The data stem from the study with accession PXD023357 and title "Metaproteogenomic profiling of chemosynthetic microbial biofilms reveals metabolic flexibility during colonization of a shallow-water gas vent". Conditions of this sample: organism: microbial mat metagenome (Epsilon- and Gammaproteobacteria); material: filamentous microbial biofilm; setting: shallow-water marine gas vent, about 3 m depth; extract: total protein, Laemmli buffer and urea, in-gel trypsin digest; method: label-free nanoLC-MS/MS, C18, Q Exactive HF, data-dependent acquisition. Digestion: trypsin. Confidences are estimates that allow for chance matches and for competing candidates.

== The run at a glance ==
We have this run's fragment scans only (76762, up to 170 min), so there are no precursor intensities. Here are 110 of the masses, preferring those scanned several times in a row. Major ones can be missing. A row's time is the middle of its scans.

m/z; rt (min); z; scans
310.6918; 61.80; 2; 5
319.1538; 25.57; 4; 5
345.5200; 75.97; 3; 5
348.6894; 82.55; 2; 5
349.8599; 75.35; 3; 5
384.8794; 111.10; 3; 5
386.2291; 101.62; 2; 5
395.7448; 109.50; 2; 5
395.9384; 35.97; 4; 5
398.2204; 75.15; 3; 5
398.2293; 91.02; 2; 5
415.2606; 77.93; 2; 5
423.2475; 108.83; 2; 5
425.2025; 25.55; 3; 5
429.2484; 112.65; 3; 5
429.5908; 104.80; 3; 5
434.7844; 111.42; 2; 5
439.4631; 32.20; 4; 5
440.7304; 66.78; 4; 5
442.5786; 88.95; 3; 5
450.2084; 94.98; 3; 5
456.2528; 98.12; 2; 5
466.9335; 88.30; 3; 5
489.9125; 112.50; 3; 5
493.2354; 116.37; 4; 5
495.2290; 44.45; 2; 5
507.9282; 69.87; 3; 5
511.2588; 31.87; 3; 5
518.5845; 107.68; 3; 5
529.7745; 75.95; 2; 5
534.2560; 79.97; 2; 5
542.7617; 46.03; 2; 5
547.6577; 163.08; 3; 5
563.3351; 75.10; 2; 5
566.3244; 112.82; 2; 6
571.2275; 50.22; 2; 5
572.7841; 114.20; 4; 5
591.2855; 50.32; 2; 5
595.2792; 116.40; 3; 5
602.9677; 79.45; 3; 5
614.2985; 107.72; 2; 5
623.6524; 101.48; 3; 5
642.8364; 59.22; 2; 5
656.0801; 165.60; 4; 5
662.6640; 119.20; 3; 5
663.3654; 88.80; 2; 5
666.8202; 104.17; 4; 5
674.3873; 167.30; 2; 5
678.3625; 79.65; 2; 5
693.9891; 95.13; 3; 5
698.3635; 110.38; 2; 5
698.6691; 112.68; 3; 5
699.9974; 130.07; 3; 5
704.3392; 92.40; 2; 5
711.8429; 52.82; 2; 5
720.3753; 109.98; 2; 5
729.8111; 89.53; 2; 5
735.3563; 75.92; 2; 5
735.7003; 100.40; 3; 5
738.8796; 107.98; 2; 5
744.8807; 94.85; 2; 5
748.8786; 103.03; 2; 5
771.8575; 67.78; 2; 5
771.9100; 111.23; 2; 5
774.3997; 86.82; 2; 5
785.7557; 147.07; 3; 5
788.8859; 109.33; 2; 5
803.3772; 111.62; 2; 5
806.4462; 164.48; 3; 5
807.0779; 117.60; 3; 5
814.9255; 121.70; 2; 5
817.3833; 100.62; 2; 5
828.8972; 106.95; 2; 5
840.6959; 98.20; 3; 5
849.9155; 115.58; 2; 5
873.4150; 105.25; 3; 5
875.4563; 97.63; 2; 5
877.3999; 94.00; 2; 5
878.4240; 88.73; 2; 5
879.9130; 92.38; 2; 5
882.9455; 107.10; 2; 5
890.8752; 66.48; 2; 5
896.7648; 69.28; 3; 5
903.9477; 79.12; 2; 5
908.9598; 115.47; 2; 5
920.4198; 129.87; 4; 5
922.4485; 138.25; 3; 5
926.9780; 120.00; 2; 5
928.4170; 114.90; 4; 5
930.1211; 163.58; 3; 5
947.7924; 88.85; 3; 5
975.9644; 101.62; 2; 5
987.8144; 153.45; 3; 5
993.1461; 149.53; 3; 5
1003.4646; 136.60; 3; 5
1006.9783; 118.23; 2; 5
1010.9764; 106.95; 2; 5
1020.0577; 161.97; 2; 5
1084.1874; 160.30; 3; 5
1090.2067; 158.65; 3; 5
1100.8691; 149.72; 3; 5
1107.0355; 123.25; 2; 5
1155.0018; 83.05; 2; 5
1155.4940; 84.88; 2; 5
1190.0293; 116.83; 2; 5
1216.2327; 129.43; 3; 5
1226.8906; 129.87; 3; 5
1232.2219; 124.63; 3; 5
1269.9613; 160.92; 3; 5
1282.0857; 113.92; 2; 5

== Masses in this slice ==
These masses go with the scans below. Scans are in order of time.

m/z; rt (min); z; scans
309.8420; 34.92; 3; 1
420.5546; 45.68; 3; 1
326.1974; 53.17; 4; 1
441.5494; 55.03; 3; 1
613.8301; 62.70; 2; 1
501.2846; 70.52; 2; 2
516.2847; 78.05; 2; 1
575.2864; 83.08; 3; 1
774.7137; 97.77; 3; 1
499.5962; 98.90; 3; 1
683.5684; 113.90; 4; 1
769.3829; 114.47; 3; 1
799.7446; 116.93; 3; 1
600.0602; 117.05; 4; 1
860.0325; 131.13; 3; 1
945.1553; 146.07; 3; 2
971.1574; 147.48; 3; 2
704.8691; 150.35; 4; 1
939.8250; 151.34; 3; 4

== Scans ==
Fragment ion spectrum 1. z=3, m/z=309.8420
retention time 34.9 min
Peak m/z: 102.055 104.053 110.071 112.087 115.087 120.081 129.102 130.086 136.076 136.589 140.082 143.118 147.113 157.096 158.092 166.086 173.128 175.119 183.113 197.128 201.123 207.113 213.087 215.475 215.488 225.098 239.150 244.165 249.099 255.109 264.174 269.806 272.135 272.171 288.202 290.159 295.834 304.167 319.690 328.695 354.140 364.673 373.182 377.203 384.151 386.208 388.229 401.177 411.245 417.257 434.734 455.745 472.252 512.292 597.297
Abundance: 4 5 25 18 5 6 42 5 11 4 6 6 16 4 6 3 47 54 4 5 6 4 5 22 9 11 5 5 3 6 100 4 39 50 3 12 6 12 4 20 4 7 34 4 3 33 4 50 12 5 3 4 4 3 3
Fragment assignments:
* 175.119 = y_1 +R
* 272.171 = y_2 +P
* 136.589 = y_2++
* 264.174 = y_4++ +VR
* 328.695 = y_5++ +E
* 386.208 = y_6++ +D
* 272.135 = b_2 +RD
* 401.177 = b_3 +E
* 377.203 = b_6++ +VRP
* 158.092 = y_1-NH3
* 411.245 = y_3-NH3
* 319.690 = y_5-H2O++
* 255.109 = b_2-NH3
* 384.151 = b_3-NH3
* 373.182 = a_3
* 304.167 = prec-NH3+++
* 102.055 = E immonium
* 112.087 = R-NH3 immonium
Candidate: RDEVRPR
Match probability: 0.98

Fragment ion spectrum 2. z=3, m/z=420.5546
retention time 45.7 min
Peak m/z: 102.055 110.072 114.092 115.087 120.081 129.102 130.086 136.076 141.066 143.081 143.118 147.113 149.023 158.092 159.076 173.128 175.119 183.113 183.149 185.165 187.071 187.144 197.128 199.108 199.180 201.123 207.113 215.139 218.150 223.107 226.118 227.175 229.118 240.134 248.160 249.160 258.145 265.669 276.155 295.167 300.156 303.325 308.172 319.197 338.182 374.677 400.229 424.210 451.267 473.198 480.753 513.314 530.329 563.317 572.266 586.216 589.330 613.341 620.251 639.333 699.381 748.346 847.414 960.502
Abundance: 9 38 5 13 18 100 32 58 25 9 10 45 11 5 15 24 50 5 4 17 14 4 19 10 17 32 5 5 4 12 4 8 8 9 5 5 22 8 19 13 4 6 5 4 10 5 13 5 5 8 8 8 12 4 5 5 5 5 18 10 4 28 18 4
Fragment assignments: none
Candidate: not identified

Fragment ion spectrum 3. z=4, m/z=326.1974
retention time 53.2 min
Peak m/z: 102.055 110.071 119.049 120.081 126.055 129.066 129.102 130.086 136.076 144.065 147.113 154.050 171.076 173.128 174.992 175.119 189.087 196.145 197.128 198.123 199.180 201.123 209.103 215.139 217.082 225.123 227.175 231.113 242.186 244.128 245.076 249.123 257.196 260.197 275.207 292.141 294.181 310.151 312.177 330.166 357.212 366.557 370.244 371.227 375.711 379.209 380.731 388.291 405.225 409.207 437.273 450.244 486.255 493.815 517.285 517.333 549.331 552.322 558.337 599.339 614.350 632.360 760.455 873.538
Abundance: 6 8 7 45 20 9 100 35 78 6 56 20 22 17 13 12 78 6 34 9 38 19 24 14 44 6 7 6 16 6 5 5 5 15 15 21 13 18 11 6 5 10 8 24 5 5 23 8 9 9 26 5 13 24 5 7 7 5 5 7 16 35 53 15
Fragment assignments:
* 147.113 = y_1 +K
* 275.207 = y_2 +K
* 388.291 = y_3 +I
* 517.333 = y_4 +E
* 632.360 = y_5 +D
* 760.455 = y_6 +K
* 380.731 = y_6++
* 873.538 = y_7 +I
* 437.273 = y_7++
* 493.815 = y_8++ +I
* 558.337 = y_9++ +E
* 129.102 = y_1-H2O
* 130.086 = y_1-NH3
* 257.196 = y_2-H2O
* 614.350 = y_5-H2O
* 549.331 = y_9-H2O++
* 330.166 = internal SEI
* 357.212 = internal IKD
* 371.227 = internal EIK
* 486.255 = internal IKDE
* 102.055 = E immonium
Candidate: VSEIIKDEIKK
Match probability: 0.99

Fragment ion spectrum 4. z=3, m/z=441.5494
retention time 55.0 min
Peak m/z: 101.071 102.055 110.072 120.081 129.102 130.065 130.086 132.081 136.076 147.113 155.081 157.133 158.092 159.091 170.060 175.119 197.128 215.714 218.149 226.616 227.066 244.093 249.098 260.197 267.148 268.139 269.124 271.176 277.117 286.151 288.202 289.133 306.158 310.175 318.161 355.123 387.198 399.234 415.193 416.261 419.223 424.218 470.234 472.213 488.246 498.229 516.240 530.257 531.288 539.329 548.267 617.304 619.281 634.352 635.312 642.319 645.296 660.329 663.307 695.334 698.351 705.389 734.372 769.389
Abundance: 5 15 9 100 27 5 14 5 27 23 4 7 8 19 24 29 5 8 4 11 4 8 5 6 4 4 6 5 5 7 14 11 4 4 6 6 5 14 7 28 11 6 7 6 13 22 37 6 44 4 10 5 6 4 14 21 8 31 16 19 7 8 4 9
Fragment assignments:
* 175.119 = y_1 +R
* 288.202 = y_2 +I
* 416.261 = y_3 +Q
* 531.288 = y_4 +D
* 660.329 = y_5 +E
* 286.151 = b_2 +ER
* 415.193 = b_3 +E
* 516.240 = b_4 +T
* 663.307 = b_5 +F
* 158.092 = y_1-NH3
* 271.176 = y_2-NH3
* 399.234 = y_3-NH3
* 642.319 = y_5-H2O
* 268.139 = b_2-H2O
* 269.124 = b_2-NH3
* 498.229 = b_4-H2O
* 645.296 = b_5-H2O
* 102.055 = a_1
* 387.198 = a_3
* 488.246 = a_4
* 635.312 = a_5
* 244.093 = internal DQ
* 277.117 = internal FE
* 101.071 = Q immonium
* 120.081 = F immonium
Candidate: ERETFEDQIR
Match probability: 0.99

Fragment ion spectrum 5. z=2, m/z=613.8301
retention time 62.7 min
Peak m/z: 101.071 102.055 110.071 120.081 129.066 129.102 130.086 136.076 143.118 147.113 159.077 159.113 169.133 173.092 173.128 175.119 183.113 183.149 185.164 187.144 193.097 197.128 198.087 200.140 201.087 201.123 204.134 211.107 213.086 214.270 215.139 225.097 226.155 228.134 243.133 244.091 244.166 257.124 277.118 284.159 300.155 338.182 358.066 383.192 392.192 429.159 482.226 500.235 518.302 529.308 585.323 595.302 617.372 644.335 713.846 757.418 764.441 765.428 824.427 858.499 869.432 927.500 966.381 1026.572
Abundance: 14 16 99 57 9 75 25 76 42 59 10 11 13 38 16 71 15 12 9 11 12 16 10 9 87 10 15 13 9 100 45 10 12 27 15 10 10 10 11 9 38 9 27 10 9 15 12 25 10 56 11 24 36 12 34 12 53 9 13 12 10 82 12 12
Fragment assignments:
* 175.119 = y_1 +R
* 518.302 = y_4 +NTK
* 617.372 = y_5 +V
* 764.441 = y_6 +F
* 927.500 = y_7 +Y
* 1026.572 = y_8 +V
* 201.087 = b_2 +AE
* 300.155 = b_3 +V
* 173.092 = a_2
* 102.055 = E immonium
* 120.081 = F immonium
* 136.076 = Y immonium
Candidate: AEVYFVNTKR
Match probability: 0.95

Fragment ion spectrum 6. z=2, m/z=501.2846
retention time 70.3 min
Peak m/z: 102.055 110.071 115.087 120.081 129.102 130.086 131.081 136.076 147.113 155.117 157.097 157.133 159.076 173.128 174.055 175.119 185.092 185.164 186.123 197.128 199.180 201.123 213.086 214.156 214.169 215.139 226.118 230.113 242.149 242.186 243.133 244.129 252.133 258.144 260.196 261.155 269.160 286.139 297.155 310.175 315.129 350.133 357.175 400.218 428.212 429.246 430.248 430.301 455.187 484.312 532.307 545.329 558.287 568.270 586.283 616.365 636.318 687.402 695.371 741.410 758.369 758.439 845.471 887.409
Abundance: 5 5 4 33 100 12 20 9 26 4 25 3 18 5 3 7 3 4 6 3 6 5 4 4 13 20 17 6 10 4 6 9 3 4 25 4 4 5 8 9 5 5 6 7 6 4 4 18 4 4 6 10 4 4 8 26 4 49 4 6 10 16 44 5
Fragment assignments:
* 147.113 = y_1 +K
* 260.196 = y_2 +I
* 430.301 = y_4 +GI
* 545.329 = y_5 +D
* 616.365 = y_6 +A
* 687.402 = y_7 +A
* 758.439 = y_8 +A
* 845.471 = y_9 +S
* 157.097 = b_2 +GV
* 244.129 = b_3 +S
* 130.086 = y_1-NH3
* 242.186 = y_2-H2O
* 741.410 = y_8-NH3
* 226.118 = b_3-H2O
* 297.155 = b_4-H2O
* 129.102 = a_2
* 131.081 = internal SA-CO
* 159.076 = internal SA
* 230.113 = internal SAA
* 258.144 = internal VSA
* 286.139 = internal DGI
* 315.129 = internal AADG
* 357.175 = internal ADGI
Candidate: GVSAAADGIIK
Match probability: 0.99

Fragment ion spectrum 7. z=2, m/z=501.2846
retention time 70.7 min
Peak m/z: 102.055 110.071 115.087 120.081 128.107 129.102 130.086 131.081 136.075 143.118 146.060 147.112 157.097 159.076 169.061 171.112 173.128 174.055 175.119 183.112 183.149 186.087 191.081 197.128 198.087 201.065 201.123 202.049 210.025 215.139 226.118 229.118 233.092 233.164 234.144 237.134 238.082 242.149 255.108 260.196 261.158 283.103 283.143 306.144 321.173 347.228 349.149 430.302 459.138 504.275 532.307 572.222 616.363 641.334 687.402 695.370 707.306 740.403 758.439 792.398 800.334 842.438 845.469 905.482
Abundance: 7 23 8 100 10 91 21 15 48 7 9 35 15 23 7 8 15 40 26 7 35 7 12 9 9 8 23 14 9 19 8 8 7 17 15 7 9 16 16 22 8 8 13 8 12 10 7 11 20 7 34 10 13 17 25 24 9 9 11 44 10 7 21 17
Same precursor as scan 6 and at about the same time. The peaks in common include scan 6's b_2, y_1, y_2, y_4, y_6, y_7, y_8 and y_9.
Fragment assignments:
* 147.112 = y_1 +K
* 260.196 = y_2 +I
* 430.302 = y_4 +GI
* 616.363 = y_6 +AD
* 687.402 = y_7 +A
* 758.439 = y_8 +A
* 845.469 = y_9 +S
* 157.097 = b_2 +GV
* 130.086 = y_1-NH3
* 226.118 = b_3-H2O
* 129.102 = a_2
Candidate: GVSAAADGIIK
Match probability: 0.99

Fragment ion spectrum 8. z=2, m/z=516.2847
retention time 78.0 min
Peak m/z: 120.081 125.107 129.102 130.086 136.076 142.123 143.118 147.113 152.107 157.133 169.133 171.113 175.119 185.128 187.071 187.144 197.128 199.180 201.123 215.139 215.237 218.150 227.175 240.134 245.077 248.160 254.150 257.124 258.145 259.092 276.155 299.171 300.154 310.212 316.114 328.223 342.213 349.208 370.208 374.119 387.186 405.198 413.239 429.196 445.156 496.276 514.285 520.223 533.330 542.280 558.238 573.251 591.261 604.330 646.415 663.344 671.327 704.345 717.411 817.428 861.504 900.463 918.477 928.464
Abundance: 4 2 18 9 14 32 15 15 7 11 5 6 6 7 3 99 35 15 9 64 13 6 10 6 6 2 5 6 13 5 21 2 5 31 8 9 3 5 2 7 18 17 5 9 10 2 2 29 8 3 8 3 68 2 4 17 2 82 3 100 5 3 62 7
Fragment assignments:
* 147.113 = y_1 +K
* 276.155 = y_2 +E
* 405.198 = y_3 +E
* 520.223 = y_4 +D
* 591.261 = y_5 +A
* 704.345 = y_6 +L
* 817.428 = y_7 +L
* 918.477 = y_8 +T
* 215.139 = b_2 +IT
* 328.223 = b_3 +L
* 129.102 = y_1-H2O
* 130.086 = y_1-NH3
* 258.145 = y_2-H2O
* 387.186 = y_3-H2O
* 573.251 = y_5-H2O
* 900.463 = y_8-H2O
* 197.128 = b_2-H2O
* 310.212 = b_3-H2O
* 187.144 = a_2
* 157.133 = internal LA-CO
* 185.128 = internal LA
* 187.071 = internal AD
* 199.180 = internal LL-CO
* 227.175 = internal LL
* 245.077 = internal DE
* 259.092 = internal EE
* 300.154 = internal LAD
* 316.114 = internal ADE
* 374.119 = internal DEE
* 413.239 = internal LLAD
* 429.196 = internal LADE
* 445.156 = internal ADEE
Candidate: ITLLADEEK
Match probability: 0.99

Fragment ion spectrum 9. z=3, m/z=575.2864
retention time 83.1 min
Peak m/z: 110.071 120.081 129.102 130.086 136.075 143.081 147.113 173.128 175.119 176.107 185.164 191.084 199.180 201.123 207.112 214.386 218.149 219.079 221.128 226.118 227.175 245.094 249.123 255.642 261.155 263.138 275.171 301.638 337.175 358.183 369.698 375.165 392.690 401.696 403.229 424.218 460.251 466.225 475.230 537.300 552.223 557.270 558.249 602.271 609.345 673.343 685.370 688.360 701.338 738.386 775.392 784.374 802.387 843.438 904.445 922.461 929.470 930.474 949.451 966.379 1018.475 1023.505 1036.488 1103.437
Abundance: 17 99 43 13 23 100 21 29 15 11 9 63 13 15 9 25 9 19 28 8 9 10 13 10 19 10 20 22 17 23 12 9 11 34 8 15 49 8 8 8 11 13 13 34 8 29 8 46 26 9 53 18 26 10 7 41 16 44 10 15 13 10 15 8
Fragment assignments:
* 147.113 = y_1 +K
* 218.149 = y_2 +A
* 275.171 = y_3 +G
* 403.229 = y_4 +Q
* 460.251 = y_5 +G
* 688.360 = y_7 +LN(deam)
* 775.392 = y_8 +S
* 922.461 = y_9 +F
* 1023.505 = y_10 +T
* 358.183 = b_3 +SNR
* 602.271 = b_5 +PM(ox)
* 301.638 = b_5++
* 701.338 = b_6 +V
* 802.387 = b_7 +T
* 401.696 = b_7++
* 949.451 = b_8 +F
* 475.230 = b_8++
* 1036.488 = b_9 +S
* 129.102 = y_1-H2O
* 130.086 = y_1-NH3
* 201.123 = y_2-NH3
* 558.249 = y_6-NH3
* 904.445 = y_9-H2O
* 738.386 = b_7-CH4SO
* 784.374 = b_7-H2O
* 392.690 = b_7-H2O++
* 466.225 = b_8-H2O++
* 1018.475 = b_9-H2O
* 673.343 = a_6
* 221.128 = internal TF-CO
* 245.094 = internal PM(ox)
* 249.123 = internal TF
* 120.081 = F immonium
Candidate: SNRPM(ox)VTFSLN(deam)GQGAK
Match probability: 0.95

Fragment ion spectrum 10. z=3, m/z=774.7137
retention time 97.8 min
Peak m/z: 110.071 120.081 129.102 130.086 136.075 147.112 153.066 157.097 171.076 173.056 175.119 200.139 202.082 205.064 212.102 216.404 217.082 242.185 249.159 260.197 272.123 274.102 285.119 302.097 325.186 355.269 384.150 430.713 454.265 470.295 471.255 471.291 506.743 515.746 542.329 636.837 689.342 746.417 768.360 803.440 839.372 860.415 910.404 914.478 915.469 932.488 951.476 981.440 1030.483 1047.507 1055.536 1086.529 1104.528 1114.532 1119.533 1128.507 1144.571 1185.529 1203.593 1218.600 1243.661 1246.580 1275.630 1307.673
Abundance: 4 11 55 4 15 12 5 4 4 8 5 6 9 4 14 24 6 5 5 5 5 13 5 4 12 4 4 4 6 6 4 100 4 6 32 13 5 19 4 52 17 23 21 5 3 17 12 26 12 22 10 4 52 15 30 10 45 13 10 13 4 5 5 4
Fragment assignments:
* 147.112 = y_1 +K
* 260.197 = y_2 +L
* 471.291 = y_4 +PN
* 542.329 = y_5 +A
* 746.417 = y_7 +GF
* 803.440 = y_8 +G
* 932.488 = y_9 +E
* 1047.507 = y_10 +D
* 1104.528 = y_11 +G
* 1203.593 = y_12 +V
* 242.185 = b_2 +KI
* 355.269 = b_3 +I
* 470.295 = b_4 +D
* 860.415 = b_8
* 430.713 = b_8++
* 1119.533 = b_11 +STA
* 1218.600 = b_12 +V
* 1275.630 = b_13 +G
* 129.102 = y_1-H2O
* 130.086 = y_1-NH3
* 454.265 = y_4-NH3
* 914.478 = y_9-H2O
* 1030.483 = b_10-H2O
* 515.746 = b_10-H2O++
* 1055.536 = b_11-CH4SO
* 157.097 = internal VG
* 173.056 = internal DG
* 205.064 = internal GM(ox)
* 212.102 = internal PN
* 217.082 = internal ES
* 272.123 = internal VGD
* 274.102 = internal GES
* 302.097 = internal GDE
* 325.186 = internal PNL
* 120.081 = F immonium
Candidate: KIIDGM(ox)GESTAVGDEGGFAPNLK
Match probability: 0.99

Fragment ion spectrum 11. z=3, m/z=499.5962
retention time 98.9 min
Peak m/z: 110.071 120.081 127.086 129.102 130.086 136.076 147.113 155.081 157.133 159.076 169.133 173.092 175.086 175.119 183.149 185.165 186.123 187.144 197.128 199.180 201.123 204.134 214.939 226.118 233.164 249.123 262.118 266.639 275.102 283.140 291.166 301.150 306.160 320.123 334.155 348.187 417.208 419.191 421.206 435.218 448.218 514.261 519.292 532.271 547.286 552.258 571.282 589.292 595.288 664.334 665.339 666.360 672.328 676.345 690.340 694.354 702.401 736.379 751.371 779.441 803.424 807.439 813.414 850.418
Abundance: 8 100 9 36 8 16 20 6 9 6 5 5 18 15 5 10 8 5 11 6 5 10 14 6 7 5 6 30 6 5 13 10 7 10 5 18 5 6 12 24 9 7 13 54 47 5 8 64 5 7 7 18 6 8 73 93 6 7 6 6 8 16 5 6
Fragment assignments:
* 147.113 = y_1 +K
* 204.134 = y_2 +G
* 291.166 = y_3 +S
* 348.187 = y_4 +G
* 435.218 = y_5 +S
* 532.271 = y_6 +P
* 266.639 = y_6++
* 589.292 = y_7 +G
* 690.340 = y_8 +T
* 803.424 = y_9 +I
* 186.123 = b_2 +KG
* 301.150 = b_3 +D
* 448.218 = b_4 +F
* 547.286 = b_5 +V
* 694.354 = b_6 +F
* 807.439 = b_7 +I
* 129.102 = y_1-H2O
* 130.086 = y_1-NH3
* 417.208 = y_5-H2O
* 514.261 = y_6-H2O
* 571.282 = y_7-H2O
* 672.328 = y_8-H2O
* 283.140 = b_3-H2O
* 676.345 = b_6-H2O
* 519.292 = a_5
* 666.360 = a_6
* 779.441 = a_7
* 127.086 = internal GP-CO
* 155.081 = internal GP
* 159.076 = internal TG
* 320.123 = internal GDF
* 419.191 = internal GDFV
* 120.081 = F immonium
Candidate: KGDFVFITGPSGSGK
Match probability: 0.99

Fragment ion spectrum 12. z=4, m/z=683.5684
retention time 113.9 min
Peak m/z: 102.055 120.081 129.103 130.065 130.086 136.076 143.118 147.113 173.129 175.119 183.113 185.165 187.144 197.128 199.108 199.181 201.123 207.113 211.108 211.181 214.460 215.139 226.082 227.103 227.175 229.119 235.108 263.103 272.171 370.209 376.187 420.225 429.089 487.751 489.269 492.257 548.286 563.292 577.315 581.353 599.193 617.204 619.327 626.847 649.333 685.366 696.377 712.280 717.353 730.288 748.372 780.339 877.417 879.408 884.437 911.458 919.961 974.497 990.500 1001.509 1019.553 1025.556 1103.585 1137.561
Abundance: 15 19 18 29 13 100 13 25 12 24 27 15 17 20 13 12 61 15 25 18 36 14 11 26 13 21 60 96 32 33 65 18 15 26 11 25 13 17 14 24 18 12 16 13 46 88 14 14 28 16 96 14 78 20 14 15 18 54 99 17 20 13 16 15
Fragment assignments: none
Candidate: no confident match
Some peaks fit a peptide that may have been co-isolated: DFILEGQAGYPR, 2+, precursor 683.34. Ions: y_1 175.119, b_2 263.103, y_2 272.171, b_3 376.187, b_4 489.269, y_4 492.257, y_5 563.292, y_7 748.372, y_8 877.417, y_9 990.500, y_10 1103.585

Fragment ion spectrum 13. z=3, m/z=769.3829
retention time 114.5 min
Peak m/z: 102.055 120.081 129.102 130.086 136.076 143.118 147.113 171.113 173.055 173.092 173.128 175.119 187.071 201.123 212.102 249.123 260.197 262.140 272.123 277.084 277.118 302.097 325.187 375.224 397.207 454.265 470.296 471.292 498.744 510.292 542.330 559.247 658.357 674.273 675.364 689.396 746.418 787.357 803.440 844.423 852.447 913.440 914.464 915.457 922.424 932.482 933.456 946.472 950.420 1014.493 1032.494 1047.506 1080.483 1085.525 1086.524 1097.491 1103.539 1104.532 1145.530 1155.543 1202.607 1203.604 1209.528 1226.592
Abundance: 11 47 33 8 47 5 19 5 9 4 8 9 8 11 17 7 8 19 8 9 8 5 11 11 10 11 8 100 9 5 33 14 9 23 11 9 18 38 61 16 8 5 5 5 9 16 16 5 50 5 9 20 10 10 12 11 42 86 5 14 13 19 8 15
Compared with scan 10, this peptide measures about 15.99 Da lighter. The peaks in common include scan 10's y_4, y_5, y_7, y_8, y_9, y_10, y_11 and y_12. Moved by the same mass: that scan's b_8 to 844.423, b_11 to 1103.539, b_12 to 1202.607.
Fragment assignments:
* 147.113 = y_1 +K
* 260.197 = y_2 +L
* 471.292 = y_4 +PN
* 542.330 = y_5 +A
* 689.396 = y_6 +F
* 746.418 = y_7 +G
* 803.440 = y_8 +G
* 932.482 = y_9 +E
* 1047.506 = y_10 +D
* 1104.532 = y_11 +G
* 1203.604 = y_12 +V
* 470.296 = b_4
* 658.357 = b_6 +GM
* 844.423 = b_8 +GE
* 1032.494 = b_10 +ST
* 1103.539 = b_11 +A
* 1202.607 = b_12 +V
* 129.102 = y_1-H2O
* 130.086 = y_1-NH3
* 454.265 = y_4-NH3
* 914.464 = y_9-H2O
* 915.457 = y_9-NH3
* 510.292 = b_5-NH3
* 913.440 = b_9-H2O
* 1014.493 = b_10-H2O
* 1085.525 = b_11-H2O
* 143.118 = internal AV-CO
* 171.113 = internal AV
* 173.055 = internal DG
* 173.092 = internal TA
* 187.071 = internal GE
* 212.102 = internal PN
* 272.123 = internal VGD
* 302.097 = internal GDE
* 325.187 = internal PNL
* 102.055 = E immonium
* 120.081 = F immonium
* 1086.524 = b_11-H2O 13C
Candidate: KIIDGMGESTAVGDEGGFAPNLK
Match probability: 0.99

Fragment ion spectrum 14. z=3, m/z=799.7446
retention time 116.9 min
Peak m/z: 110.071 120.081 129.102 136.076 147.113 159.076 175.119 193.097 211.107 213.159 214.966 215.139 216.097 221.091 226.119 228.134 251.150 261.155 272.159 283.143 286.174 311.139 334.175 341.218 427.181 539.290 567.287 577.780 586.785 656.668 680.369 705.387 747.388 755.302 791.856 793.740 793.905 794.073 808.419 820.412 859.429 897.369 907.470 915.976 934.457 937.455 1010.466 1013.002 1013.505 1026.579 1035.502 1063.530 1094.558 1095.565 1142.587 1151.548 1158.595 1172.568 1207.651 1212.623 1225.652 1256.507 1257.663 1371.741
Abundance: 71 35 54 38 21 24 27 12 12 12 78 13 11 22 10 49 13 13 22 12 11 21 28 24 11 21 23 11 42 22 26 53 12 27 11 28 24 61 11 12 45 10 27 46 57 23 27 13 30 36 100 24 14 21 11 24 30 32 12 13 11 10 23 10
Fragment assignments:
* 175.119 = y_1 +R
* 705.387 = y_7
* 820.412 = y_8 +D
* 934.457 = y_9 +N
* 1035.502 = y_10 +T
* 1172.568 = y_11 +H
* 586.785 = y_11++
* 793.905 = y_15++
* 859.429 = y_16++ +M
* 915.976 = y_17++ +L
* 1013.002 = y_19++ +GH
* 1063.530 = y_20++ +T
* 159.076 = b_2 +SA
* 272.159 = b_3 +L
* 567.287 = b_6 +TGH
* 680.369 = b_7 +L
* 1225.652 = b_12
* 577.780 = y_11-H2O++
* 1094.558 = b_11-H2O
* 1207.651 = b_12-H2O
* 539.290 = a_6
* 793.740 = prec-H2O+++
* 794.073 = prec-NH3+++
* 215.139 = internal LT
* 216.097 = internal TN
* 251.150 = internal HL
* 286.174 = internal ALT
* 110.071 = H immonium
Candidate: SALTGHLMLSTLHTNDATSAISR
Match probability: 0.99

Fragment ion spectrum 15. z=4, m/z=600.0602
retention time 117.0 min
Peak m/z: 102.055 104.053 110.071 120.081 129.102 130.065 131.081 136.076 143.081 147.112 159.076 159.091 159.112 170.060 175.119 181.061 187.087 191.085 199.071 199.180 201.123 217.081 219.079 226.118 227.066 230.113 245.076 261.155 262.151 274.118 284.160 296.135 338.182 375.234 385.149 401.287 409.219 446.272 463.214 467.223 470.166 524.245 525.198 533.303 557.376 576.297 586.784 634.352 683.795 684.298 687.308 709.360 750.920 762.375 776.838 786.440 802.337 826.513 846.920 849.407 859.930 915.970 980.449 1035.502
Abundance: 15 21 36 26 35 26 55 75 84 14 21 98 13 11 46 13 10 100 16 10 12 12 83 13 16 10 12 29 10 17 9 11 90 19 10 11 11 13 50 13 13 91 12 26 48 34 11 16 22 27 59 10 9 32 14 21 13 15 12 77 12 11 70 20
The same neutral mass as scan 14, at another charge and at about the same time. The peaks in common include scan 14's b_2, y_1, y_10, y_11++ and y_17++.
Fragment assignments:
* 175.119 = y_1 +R
* 262.151 = y_2 +S
* 375.234 = y_3 +I
* 446.272 = y_4 +A
* 533.303 = y_5 +S
* 634.352 = y_6 +T
* 1035.502 = y_10
* 586.784 = y_11++ +H
* 915.970 = y_17++
* 709.360 = y_20+++ +TGH
* 159.076 = b_2 +SA
* 846.920 = b_16++
* 131.081 = a_2
* 104.053 = M immonium
* 110.071 = H immonium
Candidate: SALTGHLMLSTLHTNDATSAISR
Match probability: 0.99

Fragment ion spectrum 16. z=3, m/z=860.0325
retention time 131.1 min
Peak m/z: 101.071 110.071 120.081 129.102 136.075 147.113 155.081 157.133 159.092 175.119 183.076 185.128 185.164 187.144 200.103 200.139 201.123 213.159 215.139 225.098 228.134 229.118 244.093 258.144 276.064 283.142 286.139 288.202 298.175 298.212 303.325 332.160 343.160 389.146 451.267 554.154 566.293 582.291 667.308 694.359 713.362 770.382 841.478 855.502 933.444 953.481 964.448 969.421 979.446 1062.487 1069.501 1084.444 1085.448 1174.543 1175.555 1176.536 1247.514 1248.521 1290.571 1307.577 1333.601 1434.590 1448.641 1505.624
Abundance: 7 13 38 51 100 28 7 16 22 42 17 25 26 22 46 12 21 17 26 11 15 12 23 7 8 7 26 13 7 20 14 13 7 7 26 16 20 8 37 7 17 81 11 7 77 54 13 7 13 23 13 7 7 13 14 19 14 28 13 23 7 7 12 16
Fragment assignments:
* 175.119 = y_1 +R
* 288.202 = y_2 +L
* 451.267 = y_3 +Y
* 566.293 = y_4 +D
* 713.362 = y_5 +F
* 770.382 = y_6 +G
* 933.444 = y_7 +Y
* 1062.487 = y_8 +E
* 1176.536 = y_9 +N
* 1290.571 = y_10 +N
* 1448.641 = y_12 +GT
* 200.103 = b_2 +AQ
* 183.076 = b_2-NH3
* 187.144 = internal IT-CO
* 201.123 = internal DI-CO
* 215.139 = internal IT
* 229.118 = internal DI
* 244.093 = internal NE
* 276.064 = internal DC(cam)
* 389.146 = internal C(cam)DI
* 554.154 = internal YDC(cam)D
* 101.071 = Q immonium
* 120.081 = F immonium
* 136.075 = Y immonium
Candidate: AQYDC(cam)DITYGTNNEYGFDYLR
Match probability: 0.99

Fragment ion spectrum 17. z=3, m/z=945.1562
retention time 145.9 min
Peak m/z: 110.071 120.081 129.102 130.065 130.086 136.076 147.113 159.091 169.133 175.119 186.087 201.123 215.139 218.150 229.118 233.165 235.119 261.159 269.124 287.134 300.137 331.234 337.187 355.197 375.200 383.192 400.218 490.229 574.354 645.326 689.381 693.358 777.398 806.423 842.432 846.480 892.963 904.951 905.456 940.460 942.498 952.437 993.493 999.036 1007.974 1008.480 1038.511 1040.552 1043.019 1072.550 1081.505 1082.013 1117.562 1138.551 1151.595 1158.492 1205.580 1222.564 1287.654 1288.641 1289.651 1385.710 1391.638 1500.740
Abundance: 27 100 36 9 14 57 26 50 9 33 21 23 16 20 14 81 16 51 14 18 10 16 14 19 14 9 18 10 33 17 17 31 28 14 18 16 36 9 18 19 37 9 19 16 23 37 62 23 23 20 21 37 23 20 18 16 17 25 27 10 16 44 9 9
Fragment assignments:
* 147.113 = y_1 +K
* 218.150 = y_2 +A
* 331.234 = y_3 +I
* 574.354 = y_6 +AAT
* 689.381 = y_7 +N(deam)
* 1038.511 = y_10 +GYE
* 1151.595 = y_11 +I
* 1288.641 = y_12 +H
* 1385.710 = y_13 +P
* 693.358 = y_13++
* 842.432 = y_16++ +ALN
* 892.963 = y_17++ +T
* 942.498 = y_18++ +V
* 999.036 = y_19++ +L
* 1072.550 = y_20++ +M(ox)
* 261.159 = b_2 +FL
* 375.200 = b_3 +N
* 490.229 = b_4 +D
* 129.102 = y_1-H2O
* 130.086 = y_1-NH3
* 201.123 = y_2-NH3
* 1040.552 = y_20-CH4SO++
* 233.165 = a_2
* 215.139 = internal TI
* 235.119 = internal PH
* 400.218 = internal TALN
* 110.071 = H immonium
* 120.081 = F immonium
* 136.076 = Y immonium
Candidate: FLNDSLM(ox)LVTALNPHIGYEN(deam)AATIAK
Match probability: 0.99

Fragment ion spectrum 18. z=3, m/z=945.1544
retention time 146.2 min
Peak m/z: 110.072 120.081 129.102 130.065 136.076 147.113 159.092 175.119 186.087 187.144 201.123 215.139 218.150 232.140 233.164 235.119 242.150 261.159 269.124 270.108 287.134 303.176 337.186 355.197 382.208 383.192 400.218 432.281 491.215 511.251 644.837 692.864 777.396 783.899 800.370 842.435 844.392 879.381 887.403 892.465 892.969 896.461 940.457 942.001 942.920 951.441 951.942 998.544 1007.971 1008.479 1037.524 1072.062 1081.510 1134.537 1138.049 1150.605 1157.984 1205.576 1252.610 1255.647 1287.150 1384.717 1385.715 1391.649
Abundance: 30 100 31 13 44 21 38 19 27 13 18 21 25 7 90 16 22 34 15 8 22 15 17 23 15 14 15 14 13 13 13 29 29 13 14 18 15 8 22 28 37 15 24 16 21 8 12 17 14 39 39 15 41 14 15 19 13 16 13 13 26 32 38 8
Same precursor as scan 17 and at about the same time. A modification may sit on another residue here, which would move the fragments between the two sites. Recurring here: scan 17's b_2, y_1 and y_2.
Fragment assignments:
* 147.113 = y_1 +K
* 218.150 = y_2 +A
* 432.281 = y_4 +TI
* 1037.524 = y_10
* 1150.605 = y_11 +I
* 1384.717 = y_13 +PH
* 692.864 = y_13++
* 892.465 = y_17++
* 942.001 = y_18++ +V
* 998.544 = y_19++ +L
* 1072.062 = y_20++ +M(ox)
* 1287.150 = y_24++
* 261.159 = b_2 +FL
* 491.215 = b_4 +N(deam)D
* 951.441 = b_8
* 129.102 = y_1-H2O
* 201.123 = y_2-NH3
* 400.218 = y_8-H2O++
* 1134.537 = b_10-NH3
* 1205.576 = b_11-NH3
* 233.164 = a_2
* 186.087 = internal NA
* 187.144 = internal TI-CO
* 215.139 = internal TI
* 235.119 = internal PH
* 110.072 = H immonium
* 120.081 = F immonium
* 136.076 = Y immonium
* 892.969 = y_17++ 13C
* 1385.715 = y_13 13C
Candidate: FLN(deam)DSLM(ox)LVTALNPHIGYENAATIAK
Match probability: 0.85

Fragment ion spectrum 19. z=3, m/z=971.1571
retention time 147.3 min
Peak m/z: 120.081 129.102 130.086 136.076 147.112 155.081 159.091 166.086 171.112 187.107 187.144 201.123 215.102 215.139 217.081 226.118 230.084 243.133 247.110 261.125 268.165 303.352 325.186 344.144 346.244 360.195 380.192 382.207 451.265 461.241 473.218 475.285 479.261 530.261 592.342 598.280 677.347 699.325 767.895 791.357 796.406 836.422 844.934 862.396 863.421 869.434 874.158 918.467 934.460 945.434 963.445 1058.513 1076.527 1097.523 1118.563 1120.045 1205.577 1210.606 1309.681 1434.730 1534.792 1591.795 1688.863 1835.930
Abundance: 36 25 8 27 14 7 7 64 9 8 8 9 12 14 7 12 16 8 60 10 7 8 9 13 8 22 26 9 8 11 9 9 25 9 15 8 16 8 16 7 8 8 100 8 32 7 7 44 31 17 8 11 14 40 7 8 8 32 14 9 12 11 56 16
Fragment assignments: none
Candidate: no peptide assigned

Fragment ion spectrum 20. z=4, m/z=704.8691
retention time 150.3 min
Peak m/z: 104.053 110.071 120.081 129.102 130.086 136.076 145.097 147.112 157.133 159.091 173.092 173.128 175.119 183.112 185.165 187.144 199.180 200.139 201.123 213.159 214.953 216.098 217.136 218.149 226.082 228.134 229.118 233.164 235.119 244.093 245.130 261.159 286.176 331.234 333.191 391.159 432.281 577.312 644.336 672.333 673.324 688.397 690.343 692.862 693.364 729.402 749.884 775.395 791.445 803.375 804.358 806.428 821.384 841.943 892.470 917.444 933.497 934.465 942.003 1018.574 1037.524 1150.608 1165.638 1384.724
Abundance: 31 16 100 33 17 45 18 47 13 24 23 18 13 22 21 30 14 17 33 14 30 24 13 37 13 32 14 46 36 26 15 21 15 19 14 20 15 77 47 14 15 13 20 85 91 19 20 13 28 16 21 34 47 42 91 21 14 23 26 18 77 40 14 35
Compared with scan 18, the neutral mass is about 16.99 Da lighter. The peaks in common include scan 18's y_2, y_4, y_10, y_11, y_13, y_13++, y_17++ and y_18++. Moved by the same mass: that scan's b_8 to 934.465.
Fragment assignments:
* 147.112 = y_1 +K
* 218.149 = y_2 +A
* 331.234 = y_3 +I
* 432.281 = y_4 +T
* 688.397 = y_7 +NAA
* 1037.524 = y_10 +GYE
* 1150.608 = y_11 +I
* 644.336 = y_12++ +H
* 1384.724 = y_13 +P
* 692.862 = y_13++
* 749.884 = y_14++ +N
* 806.428 = y_15++ +L
* 841.943 = y_16++ +A
* 892.470 = y_17++ +T
* 942.003 = y_18++ +V
* 261.159 = b_2 +FL
* 690.343 = b_6
* 821.384 = b_7 +M
* 934.465 = b_8 +L
* 129.102 = y_1-H2O
* 130.086 = y_1-NH3
* 200.139 = y_2-H2O
* 201.123 = y_2-NH3
* 933.497 = y_18-NH3++
* 672.333 = b_6-H2O
* 673.324 = b_6-NH3
* 803.375 = b_7-H2O
* 804.358 = b_7-NH3
* 917.444 = b_8-NH3
* 233.164 = a_2
* 145.097 = internal TA-CO
* 173.092 = internal TA
* 185.165 = internal LV-CO
* 213.159 = internal LV
* 216.098 = internal EN-CO
* 217.136 = internal LM-CO
* 226.082 = internal EN-H2O
* 228.134 = internal LN
* 235.119 = internal PH
* 244.093 = internal EN
* 245.130 = internal LM
* 286.176 = internal TAL
* 104.053 = M immonium
* 110.071 = H immonium
* 120.081 = F immonium
* 136.076 = Y immonium
* 693.364 = y_13++ 13C
Candidate: FLNDSLMLVTALNPHIGYENAATIAK
Match probability: 0.99

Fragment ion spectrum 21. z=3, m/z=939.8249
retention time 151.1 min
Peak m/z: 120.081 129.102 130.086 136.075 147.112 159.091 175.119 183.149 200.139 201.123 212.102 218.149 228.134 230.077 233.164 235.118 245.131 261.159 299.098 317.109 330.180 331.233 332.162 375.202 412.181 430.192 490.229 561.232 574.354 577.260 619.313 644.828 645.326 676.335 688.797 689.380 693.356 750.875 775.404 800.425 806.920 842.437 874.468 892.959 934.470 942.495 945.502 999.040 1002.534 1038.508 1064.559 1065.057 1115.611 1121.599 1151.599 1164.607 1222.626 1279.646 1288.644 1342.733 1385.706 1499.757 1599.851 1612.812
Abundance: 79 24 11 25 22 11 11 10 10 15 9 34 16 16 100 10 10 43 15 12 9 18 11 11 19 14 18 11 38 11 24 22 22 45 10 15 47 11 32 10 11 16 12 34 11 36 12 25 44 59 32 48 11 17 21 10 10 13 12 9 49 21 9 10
Compared with scan 20, this peptide measures about 1.01 Da heavier. The peaks in common include scan 20's b_2, b_8, y_1, y_2 and y_3. Shifted by that mass, divided by the ion's charge: that scan's y_10 to 1038.508, y_11 to 1151.599, y_12++ to 644.828, y_13 to 1385.706, y_13++ to 693.356.
Fragment assignments:
* 147.112 = y_1 +K
* 218.149 = y_2 +A
* 331.233 = y_3 +I
* 574.354 = y_6 +AAT
* 689.380 = y_7 +N(deam)
* 1038.508 = y_10 +GYE
* 1151.599 = y_11 +I
* 1288.644 = y_12 +H
* 644.828 = y_12++
* 1385.706 = y_13 +P
* 693.356 = y_13++
* 1499.757 = y_14 +N
* 806.920 = y_15++ +L
* 842.437 = y_16++ +A
* 892.959 = y_17++ +T
* 942.495 = y_18++ +V
* 999.040 = y_19++ +L
* 1064.559 = y_20++ +M
* 1164.607 = y_22++ +SL
* 261.159 = b_2 +FL
* 375.202 = b_3 +N
* 490.229 = b_4 +D
* 577.260 = b_5 +S
* 934.470 = b_8 +LML
* 129.102 = y_1-H2O
* 130.086 = y_1-NH3
* 200.139 = y_2-H2O
* 201.123 = y_2-NH3
* 233.164 = a_2
* 212.102 = internal NP
* 228.134 = internal LN
* 230.077 = internal ND
* 235.118 = internal PH
* 245.131 = internal LM
* 299.098 = internal NDS-H2O
* 317.109 = internal NDS
* 332.162 = internal SLM
* 430.192 = internal LNDS
* 120.081 = F immonium
* 136.075 = Y immonium
* 645.326 = y_12++ 13C
* 1065.057 = y_20++ 13C
Candidate: FLNDSLMLVTALNPHIGYEN(deam)AATIAK
Match probability: 0.99

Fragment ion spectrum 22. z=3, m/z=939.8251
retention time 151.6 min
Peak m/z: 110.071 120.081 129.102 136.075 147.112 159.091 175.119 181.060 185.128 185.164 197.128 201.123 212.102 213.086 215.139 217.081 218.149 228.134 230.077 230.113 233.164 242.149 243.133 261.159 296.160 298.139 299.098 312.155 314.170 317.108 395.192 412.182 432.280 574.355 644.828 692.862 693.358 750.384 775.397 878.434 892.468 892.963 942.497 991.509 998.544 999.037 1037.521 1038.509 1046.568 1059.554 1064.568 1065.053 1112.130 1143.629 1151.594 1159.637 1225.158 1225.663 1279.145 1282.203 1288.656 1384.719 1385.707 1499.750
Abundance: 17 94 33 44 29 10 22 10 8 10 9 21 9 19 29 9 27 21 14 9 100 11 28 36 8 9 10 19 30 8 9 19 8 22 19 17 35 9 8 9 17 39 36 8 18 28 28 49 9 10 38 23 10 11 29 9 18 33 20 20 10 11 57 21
Same precursor as scan 21 and at about the same time. Recurring here: scan 21's y_12++, y_13, y_13++, y_14, y_17++, y_18++, y_19++ and y_20++.
Fragment assignments:
* 147.112 = y_1 +K
* 218.149 = y_2 +A
* 432.280 = y_4 +TI
* 574.355 = y_6 +AA
* 1038.509 = y_10
* 1151.594 = y_11 +I
* 1288.656 = y_12 +H
* 644.828 = y_12++
* 1385.707 = y_13 +P
* 693.358 = y_13++
* 1499.750 = y_14 +N
* 750.384 = y_14++
* 892.963 = y_17++ +TAL
* 942.497 = y_18++ +V
* 999.037 = y_19++ +L
* 1064.568 = y_20++ +M
* 1279.145 = y_24++
* 261.159 = b_2 +FL
* 1065.053 = b_19++
* 129.102 = y_1-H2O
* 201.123 = y_2-NH3
* 991.509 = b_18-H2O++
* 233.164 = a_2
* 185.128 = internal AL
* 197.128 = internal TI-H2O
* 212.102 = internal NP
* 215.139 = internal TI
* 228.134 = internal LN
* 230.077 = internal ND
* 299.098 = internal NDS-H2O
* 317.108 = internal NDS
* 110.071 = H immonium
* 120.081 = F immonium
* 136.075 = Y immonium
Candidate: FLNDSLMLVTALNPHIGYEN(deam)AATIAK
Match probability: 0.95

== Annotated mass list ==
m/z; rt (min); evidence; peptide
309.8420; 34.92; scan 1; RDEVRPR
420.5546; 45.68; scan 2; unknown
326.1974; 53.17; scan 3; VSEIIKDEIKK
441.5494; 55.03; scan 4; ERETFEDQIR
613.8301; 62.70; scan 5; AEVYFVNTKR
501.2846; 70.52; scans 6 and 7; GVSAAADGIIK
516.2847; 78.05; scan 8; ITLLADEEK
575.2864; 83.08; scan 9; SNRPM(ox)VTFSLN(deam)GQGAK
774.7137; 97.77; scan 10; KIIDGM(ox)GESTAVGDEGGFAPNLK
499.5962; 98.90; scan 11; KGDFVFITGPSGSGK
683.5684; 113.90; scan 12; unknown
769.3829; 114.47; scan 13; KIIDGMGESTAVGDEGGFAPNLK
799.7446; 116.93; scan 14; SALTGHLMLSTLHTNDATSAISR
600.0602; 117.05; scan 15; SALTGHLMLSTLHTNDATSAISR
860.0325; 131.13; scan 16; AQYDC(cam)DITYGTNNEYGFDYLR
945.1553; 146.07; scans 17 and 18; FLNDSLM(ox)LVTALNPHIGYEN(deam)AATIAK
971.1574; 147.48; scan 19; unknown
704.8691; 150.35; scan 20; FLNDSLMLVTALNPHIGYENAATIAK
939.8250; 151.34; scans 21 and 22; FLNDSLMLVTALNPHIGYEN(deam)AATIAK